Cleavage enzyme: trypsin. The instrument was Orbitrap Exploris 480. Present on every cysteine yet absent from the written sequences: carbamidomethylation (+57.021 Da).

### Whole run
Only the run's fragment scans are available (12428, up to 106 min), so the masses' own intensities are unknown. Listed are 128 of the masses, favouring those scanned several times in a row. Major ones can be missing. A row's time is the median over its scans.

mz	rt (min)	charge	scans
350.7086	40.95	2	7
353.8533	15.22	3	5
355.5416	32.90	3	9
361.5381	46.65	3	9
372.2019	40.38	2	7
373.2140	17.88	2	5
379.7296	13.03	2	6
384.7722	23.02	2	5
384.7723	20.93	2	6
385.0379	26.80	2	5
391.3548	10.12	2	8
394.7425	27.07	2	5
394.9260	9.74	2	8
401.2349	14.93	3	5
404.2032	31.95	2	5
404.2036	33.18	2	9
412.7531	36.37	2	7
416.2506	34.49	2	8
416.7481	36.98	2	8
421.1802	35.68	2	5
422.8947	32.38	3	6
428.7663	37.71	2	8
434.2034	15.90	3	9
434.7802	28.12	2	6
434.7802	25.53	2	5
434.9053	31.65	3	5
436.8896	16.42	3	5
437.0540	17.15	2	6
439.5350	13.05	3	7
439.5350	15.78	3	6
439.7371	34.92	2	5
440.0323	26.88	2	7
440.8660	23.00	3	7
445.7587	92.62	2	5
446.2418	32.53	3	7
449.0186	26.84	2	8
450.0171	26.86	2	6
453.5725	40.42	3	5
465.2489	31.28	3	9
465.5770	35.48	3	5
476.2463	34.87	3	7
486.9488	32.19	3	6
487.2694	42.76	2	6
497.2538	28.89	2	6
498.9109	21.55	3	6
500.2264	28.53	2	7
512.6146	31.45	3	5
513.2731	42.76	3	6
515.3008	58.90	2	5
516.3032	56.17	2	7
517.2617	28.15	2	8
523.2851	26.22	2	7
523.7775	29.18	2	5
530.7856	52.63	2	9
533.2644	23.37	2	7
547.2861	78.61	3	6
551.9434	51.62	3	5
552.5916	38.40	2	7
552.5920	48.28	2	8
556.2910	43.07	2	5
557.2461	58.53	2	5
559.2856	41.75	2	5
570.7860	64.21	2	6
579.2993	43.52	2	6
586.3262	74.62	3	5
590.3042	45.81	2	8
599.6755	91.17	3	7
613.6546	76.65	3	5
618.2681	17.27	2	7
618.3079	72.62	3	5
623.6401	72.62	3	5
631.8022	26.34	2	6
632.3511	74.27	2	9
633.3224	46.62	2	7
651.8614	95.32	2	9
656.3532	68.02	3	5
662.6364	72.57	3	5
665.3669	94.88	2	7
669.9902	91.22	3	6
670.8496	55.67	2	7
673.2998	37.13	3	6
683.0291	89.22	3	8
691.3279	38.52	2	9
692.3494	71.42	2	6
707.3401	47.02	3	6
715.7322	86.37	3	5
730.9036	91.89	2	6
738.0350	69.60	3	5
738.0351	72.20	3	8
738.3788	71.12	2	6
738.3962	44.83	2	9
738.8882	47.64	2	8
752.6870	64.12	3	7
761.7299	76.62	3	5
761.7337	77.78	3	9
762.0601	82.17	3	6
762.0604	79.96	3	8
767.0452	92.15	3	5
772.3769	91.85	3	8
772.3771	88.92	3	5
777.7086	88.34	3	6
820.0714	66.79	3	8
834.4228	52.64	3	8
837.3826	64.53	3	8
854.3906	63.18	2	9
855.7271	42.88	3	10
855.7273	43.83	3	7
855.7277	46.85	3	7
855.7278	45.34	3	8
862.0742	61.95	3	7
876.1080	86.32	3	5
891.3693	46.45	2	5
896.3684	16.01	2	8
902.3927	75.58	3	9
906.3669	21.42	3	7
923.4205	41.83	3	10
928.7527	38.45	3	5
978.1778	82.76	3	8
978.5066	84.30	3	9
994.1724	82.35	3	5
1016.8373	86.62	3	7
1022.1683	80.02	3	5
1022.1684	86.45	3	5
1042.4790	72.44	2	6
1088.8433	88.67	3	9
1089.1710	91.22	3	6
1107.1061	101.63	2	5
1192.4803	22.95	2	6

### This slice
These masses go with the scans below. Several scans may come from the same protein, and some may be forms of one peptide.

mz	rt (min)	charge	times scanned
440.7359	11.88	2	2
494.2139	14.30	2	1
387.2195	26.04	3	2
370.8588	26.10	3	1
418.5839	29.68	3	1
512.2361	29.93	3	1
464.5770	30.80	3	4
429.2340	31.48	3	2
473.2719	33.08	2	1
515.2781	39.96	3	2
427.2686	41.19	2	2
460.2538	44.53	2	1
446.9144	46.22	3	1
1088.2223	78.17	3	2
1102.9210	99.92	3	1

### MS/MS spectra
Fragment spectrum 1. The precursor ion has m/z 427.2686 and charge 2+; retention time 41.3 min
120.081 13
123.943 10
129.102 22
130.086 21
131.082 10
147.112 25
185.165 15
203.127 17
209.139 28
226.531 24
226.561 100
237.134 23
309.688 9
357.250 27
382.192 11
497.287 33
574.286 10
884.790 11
Peak annotations: no ion series assigned
What it could be: no reliable match

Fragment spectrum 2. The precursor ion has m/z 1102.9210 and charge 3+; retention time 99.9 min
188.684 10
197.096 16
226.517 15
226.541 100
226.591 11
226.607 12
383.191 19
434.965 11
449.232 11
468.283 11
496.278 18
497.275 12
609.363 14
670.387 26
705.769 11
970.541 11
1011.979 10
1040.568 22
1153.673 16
Peak annotations: 670.387 (y6); 1040.568 (y10); 1153.673 (y11); 383.191 (b4); 496.278 (b5); 609.363 (b6); 468.283 (a5)
What it could be: {"(-17.03)-QLTGLLWNLSSTDELKEELIADALPVLADR": "60%"}

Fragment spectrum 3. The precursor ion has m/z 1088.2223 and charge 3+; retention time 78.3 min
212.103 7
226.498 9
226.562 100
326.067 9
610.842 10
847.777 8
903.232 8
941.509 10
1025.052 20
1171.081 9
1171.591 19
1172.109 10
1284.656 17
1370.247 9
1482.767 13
Peak annotations: 1025.052 (y19^2); 1171.081 (y21^2); 1284.656 (y23^2); 1482.767 (y27^2); 1171.591 (y21^2 13C)
What it could be: {"SPNPEGINIYEPAPPTGPTQRPLETLGNFR": "60%"}

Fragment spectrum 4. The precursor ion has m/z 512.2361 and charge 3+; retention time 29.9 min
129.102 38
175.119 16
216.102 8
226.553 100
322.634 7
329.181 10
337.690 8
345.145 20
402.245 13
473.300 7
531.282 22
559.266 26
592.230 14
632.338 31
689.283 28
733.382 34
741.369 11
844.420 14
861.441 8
Peak annotations: 175.119 (y1); 592.230 (y4); 689.283 (y5); 345.145 (y5^2); 559.266 (b4); 741.369 (b6-H2O)
What it could be: {"CRIEISSPCCPR": "90%"}

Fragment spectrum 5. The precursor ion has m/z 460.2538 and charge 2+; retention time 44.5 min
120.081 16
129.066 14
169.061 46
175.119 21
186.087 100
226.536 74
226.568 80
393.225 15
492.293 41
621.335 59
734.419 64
Peak annotations: 175.119 (y1); 393.225 (y3); 492.293 (y4); 621.335 (y5); 734.419 (y6); 186.087 (b2); 169.061 (b2-NH3); 120.081 (imm. F)
What it could be: {"GQIEVAFR": "99%"}

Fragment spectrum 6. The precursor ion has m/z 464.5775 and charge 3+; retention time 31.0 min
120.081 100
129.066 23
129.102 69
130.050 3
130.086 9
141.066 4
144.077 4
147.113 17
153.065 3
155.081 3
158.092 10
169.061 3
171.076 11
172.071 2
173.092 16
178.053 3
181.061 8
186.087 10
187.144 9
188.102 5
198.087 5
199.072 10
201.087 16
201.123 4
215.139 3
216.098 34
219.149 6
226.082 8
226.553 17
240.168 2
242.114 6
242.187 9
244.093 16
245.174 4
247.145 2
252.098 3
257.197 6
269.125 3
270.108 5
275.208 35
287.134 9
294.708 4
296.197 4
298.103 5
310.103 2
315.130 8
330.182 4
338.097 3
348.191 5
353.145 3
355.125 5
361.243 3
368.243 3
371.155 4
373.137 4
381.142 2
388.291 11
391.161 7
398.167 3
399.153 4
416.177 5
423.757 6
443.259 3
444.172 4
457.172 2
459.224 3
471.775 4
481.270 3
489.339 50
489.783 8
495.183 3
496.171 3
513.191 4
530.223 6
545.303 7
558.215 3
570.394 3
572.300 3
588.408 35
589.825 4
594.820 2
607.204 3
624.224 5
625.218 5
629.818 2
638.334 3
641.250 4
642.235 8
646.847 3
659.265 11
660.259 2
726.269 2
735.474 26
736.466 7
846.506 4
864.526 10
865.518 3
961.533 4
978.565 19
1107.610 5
Peak annotations: 147.113 (y1); 961.533 (y7); 481.270 (y7^2); 545.303 (y8^2); 216.098 (b2); 129.102 (y1-H2O); 130.086 (y1-NH3); 242.187 (y2-H2O); 198.087 (b2-H2O); 199.072 (b2-NH3); 188.102 (a2)
What it could be: {"QSSQRM(+15.99)RQNLK": "80%"}
Likely co-fragmented peptide: TNAENEFVTIKK [z=3] - 275.208 (y2); 287.134 (b3); 388.291 (y3); 416.177 (b4); 489.339 (y4); 530.223 (b5); 588.408 (y5); 659.265 (b6); 735.474 (y6); 978.565 (y8); 1107.610 (y9)

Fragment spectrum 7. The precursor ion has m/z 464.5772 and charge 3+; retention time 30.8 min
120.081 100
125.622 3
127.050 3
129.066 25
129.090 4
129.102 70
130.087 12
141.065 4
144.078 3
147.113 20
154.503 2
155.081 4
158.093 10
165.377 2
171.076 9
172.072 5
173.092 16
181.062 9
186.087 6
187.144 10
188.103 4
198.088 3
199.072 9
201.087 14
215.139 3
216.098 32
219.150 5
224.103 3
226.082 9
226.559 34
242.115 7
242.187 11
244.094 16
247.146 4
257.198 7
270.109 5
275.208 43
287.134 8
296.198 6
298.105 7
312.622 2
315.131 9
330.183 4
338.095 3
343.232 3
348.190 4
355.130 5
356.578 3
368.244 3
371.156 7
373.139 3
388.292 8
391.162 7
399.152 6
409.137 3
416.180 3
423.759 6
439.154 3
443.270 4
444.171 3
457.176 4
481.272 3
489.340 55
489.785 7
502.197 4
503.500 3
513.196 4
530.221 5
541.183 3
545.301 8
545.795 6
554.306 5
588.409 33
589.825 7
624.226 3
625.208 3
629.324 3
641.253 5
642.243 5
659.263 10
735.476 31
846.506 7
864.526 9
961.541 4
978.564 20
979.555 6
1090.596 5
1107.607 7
Peak annotations: 147.113 (y1); 961.541 (y7); 481.272 (y7^2); 545.301 (y8^2); 216.098 (b2); 129.102 (y1-H2O); 130.087 (y1-NH3); 242.187 (y2-H2O); 198.088 (b2-H2O); 199.072 (b2-NH3); 188.103 (a2)
What it could be: {"QSSQRM(+15.99)RQNLK": "75%"}
Likely co-fragmented peptide: TNAENEFVTIKK [z=3] - 275.208 (y2); 287.134 (b3); 388.292 (y3); 416.180 (b4); 489.340 (y4); 530.221 (b5); 588.409 (y5); 659.263 (b6); 735.476 (y6); 978.564 (y8); 1107.607 (y9)

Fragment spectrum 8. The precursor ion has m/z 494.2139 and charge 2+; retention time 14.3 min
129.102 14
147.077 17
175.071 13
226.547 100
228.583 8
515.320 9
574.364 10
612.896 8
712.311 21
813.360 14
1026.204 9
Peak annotations: 712.311 (y6); 813.360 (y7); 175.071 (b2); 129.102 (y1-H2O); 147.077 (a2)
What it could be: {"SSTGCFSNK": "85%"}

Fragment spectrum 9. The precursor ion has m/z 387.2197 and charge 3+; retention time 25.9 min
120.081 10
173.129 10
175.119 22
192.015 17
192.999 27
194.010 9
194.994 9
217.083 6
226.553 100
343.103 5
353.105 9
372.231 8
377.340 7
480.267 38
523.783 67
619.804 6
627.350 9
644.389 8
Peak annotations: 175.119 (y1); 644.389 (y5); 372.231 (y6^2); 480.267 (y8^2); 523.783 (y9^2); 627.350 (y5-NH3); 173.129 (a2); 217.083 (internal-SE)
What it could be: {"LSSEVEALRR": "95%"}

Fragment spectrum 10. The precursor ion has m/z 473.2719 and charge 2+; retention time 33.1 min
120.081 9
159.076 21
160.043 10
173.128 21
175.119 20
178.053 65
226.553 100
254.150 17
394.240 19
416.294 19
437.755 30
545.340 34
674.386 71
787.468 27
Peak annotations: 175.119 (y1); 416.294 (y3); 545.340 (y4); 674.386 (y5); 787.468 (y6); 394.240 (y6^2); 437.755 (y7^2); 159.076 (b2); 254.150 (b3-H2O)
What it could be: {"ASLEELKR": "99%"}

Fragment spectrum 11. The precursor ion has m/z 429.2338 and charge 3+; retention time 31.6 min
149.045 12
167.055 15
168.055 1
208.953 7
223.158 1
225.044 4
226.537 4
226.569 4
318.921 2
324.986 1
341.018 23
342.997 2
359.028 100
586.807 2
Peak annotations: 586.807 (y9^2)
What it could be: {"LQRLEDELNR": "60%"}

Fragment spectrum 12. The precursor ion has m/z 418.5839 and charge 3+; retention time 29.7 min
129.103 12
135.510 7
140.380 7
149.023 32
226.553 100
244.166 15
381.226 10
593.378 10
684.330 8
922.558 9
Peak annotations: 244.166 (y2); 381.226 (y3); 593.378 (y5); 129.103 (y1-H2O)
What it could be: {"KFGTINIVHPK": "90%"}

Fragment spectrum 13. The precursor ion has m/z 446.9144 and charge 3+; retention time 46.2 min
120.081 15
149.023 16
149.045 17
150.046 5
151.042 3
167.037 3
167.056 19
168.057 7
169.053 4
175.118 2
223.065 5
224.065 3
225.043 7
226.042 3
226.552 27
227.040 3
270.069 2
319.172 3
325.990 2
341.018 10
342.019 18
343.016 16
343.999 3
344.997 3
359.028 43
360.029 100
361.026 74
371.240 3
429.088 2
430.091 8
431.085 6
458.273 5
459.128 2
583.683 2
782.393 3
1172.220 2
Peak annotations: 175.118 (y1); 371.240 (y3); 458.273 (y4); 782.393 (b7); 120.081 (imm. F)
What it could be: {"NVHGINFVSPVR": "70%"}

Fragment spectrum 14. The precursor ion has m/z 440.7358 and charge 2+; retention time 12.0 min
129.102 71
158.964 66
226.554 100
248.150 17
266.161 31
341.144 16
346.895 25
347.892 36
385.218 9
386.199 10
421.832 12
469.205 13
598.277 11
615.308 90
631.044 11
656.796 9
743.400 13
Peak annotations: 615.308 (y5); 743.400 (y6); 266.161 (b2); 129.102 (y1-H2O); 385.218 (y3-H2O); 386.199 (y3-NH3); 598.277 (y5-NH3); 248.150 (b2-H2O); 341.144 (internal-PDQ); 469.205 (internal-PDQQ)
What it could be: {"HKPDQQK": "70%"}

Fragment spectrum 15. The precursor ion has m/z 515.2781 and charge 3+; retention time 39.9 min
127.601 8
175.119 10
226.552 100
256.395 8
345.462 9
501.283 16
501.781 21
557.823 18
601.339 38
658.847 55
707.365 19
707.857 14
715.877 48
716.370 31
Peak annotations: 175.119 (y1); 501.283 (y8^2); 557.823 (y9^2); 601.339 (y10^2); 658.847 (y11^2); 715.877 (y12^2); 707.365 (y12-NH3^2)
What it could be: {"LNDSILQATEQRR": "99%"}

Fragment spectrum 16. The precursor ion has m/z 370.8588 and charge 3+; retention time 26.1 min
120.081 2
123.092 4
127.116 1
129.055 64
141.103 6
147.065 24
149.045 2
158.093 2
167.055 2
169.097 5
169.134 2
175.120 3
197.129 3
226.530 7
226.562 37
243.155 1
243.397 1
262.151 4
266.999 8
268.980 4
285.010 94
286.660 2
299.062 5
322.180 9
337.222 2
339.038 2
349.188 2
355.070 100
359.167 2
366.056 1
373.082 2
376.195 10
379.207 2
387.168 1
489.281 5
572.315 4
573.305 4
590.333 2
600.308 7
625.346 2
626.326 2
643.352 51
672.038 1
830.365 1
Peak annotations: no ion series assigned
What it could be: not identified

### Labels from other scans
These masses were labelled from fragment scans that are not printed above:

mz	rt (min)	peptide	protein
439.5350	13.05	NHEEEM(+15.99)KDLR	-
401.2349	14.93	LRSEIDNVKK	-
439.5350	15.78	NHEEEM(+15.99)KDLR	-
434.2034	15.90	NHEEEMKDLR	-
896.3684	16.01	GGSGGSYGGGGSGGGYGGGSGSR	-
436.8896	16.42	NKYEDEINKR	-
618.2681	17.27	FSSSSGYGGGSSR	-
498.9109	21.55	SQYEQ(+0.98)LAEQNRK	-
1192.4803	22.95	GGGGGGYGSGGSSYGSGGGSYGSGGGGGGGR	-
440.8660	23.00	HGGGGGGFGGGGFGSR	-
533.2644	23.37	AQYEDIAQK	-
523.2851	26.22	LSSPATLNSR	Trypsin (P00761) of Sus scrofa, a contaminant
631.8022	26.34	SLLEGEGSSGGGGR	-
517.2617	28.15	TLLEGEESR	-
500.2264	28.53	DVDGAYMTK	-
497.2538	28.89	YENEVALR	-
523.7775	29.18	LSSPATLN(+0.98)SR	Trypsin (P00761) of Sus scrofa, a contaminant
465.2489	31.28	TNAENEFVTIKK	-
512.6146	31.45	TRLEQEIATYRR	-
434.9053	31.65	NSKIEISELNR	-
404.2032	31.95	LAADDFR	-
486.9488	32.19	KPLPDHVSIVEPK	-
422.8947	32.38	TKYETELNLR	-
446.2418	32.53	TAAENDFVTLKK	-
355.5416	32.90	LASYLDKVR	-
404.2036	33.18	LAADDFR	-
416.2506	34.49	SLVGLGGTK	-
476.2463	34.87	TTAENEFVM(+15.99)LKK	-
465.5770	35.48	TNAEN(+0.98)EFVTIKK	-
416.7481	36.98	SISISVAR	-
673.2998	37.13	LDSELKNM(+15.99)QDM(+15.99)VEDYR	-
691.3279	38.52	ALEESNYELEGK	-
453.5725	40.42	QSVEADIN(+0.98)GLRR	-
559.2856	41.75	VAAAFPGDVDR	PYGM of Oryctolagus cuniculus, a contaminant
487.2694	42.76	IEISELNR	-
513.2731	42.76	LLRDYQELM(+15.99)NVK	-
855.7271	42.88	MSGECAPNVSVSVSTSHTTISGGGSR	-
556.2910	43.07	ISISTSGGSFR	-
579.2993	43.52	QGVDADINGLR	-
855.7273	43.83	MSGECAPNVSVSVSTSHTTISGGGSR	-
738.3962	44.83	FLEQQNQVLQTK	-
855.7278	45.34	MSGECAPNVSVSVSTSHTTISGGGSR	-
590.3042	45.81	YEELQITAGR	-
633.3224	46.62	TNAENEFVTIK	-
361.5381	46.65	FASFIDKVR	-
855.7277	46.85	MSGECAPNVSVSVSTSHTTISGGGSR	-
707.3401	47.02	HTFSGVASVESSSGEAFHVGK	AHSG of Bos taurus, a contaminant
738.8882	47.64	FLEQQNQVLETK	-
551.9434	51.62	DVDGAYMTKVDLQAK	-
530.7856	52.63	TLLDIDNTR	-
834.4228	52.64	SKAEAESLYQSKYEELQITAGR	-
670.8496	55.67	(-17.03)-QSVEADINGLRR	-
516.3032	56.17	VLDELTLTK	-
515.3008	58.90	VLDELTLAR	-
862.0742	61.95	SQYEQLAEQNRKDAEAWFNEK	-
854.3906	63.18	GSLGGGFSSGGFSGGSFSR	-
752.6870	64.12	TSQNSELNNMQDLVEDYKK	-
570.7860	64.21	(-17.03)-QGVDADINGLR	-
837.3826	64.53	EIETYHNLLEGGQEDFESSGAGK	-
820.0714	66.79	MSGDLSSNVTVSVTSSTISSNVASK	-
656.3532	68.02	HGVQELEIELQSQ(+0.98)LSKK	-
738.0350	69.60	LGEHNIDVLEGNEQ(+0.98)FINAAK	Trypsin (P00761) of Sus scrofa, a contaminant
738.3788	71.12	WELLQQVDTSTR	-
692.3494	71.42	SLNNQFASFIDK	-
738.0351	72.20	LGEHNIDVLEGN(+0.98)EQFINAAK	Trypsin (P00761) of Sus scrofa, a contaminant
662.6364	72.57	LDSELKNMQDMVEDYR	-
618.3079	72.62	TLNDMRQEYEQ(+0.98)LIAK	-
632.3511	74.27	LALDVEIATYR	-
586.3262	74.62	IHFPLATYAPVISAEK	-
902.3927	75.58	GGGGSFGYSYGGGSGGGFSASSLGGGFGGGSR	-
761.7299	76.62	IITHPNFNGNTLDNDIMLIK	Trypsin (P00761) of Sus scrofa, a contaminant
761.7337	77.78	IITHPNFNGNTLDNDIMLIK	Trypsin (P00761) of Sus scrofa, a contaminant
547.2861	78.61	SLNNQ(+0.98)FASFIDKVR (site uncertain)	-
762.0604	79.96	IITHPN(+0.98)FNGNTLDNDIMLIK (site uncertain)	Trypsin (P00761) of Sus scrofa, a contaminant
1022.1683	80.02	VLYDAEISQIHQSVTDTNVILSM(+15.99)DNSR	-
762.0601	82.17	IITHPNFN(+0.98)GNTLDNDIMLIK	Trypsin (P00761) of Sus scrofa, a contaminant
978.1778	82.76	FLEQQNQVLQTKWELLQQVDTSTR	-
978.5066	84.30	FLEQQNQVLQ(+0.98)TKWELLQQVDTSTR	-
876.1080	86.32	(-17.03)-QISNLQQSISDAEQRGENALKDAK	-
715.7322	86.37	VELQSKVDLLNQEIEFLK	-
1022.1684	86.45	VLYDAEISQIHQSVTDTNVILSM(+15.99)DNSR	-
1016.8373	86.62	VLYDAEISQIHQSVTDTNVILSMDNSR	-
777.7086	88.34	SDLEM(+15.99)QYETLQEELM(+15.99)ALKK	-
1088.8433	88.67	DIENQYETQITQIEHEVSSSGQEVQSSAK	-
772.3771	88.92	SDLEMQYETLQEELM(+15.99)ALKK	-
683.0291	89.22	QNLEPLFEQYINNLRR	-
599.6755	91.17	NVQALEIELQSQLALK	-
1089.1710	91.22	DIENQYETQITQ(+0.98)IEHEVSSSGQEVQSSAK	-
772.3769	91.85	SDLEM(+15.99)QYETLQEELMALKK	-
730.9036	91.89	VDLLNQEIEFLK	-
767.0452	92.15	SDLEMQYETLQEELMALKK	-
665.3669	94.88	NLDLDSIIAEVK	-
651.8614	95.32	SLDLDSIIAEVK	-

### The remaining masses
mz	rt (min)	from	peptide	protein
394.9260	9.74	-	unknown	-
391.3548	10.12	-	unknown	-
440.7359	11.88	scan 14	HKPDQQK (uncertain)	-
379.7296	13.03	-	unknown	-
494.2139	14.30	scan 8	SSTGCFSNK	-
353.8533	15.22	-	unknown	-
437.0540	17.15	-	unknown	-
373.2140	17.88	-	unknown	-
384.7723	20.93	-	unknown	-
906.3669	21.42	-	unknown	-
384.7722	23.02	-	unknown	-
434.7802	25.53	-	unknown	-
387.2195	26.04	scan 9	LSSEVEALRR	-
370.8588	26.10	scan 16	unknown	-
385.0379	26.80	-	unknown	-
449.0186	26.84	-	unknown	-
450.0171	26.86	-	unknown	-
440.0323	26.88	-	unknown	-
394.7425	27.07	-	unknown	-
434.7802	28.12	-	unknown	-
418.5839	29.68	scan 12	KFGTINIVHPK	-
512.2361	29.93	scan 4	CRIEISSPCCPR	-
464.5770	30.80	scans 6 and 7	QSSQRM(+15.99)RQNLK (uncertain)	-
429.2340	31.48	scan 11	LQRLEDELNR (uncertain)	-
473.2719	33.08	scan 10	ASLEELKR	-
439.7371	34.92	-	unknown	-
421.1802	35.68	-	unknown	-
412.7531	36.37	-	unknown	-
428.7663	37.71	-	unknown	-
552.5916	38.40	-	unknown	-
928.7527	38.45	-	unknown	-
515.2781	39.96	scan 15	LNDSILQATEQRR	-
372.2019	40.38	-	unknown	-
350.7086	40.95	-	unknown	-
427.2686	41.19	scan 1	unknown	-
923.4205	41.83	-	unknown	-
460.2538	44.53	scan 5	GQIEVAFR	-
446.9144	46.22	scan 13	NVHGINFVSPVR (uncertain)	-
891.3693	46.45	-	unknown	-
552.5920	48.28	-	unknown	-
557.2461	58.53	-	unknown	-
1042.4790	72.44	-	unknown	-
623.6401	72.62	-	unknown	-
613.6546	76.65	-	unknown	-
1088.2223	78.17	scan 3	SPNPEGINIYEPAPPTGPTQRPLETLGNFR (uncertain)	-
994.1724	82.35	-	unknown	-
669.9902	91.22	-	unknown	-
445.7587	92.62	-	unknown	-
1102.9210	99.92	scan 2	(-17.03)-QLTGLLWNLSSTDELKEELIADALPVLADR (uncertain)	-
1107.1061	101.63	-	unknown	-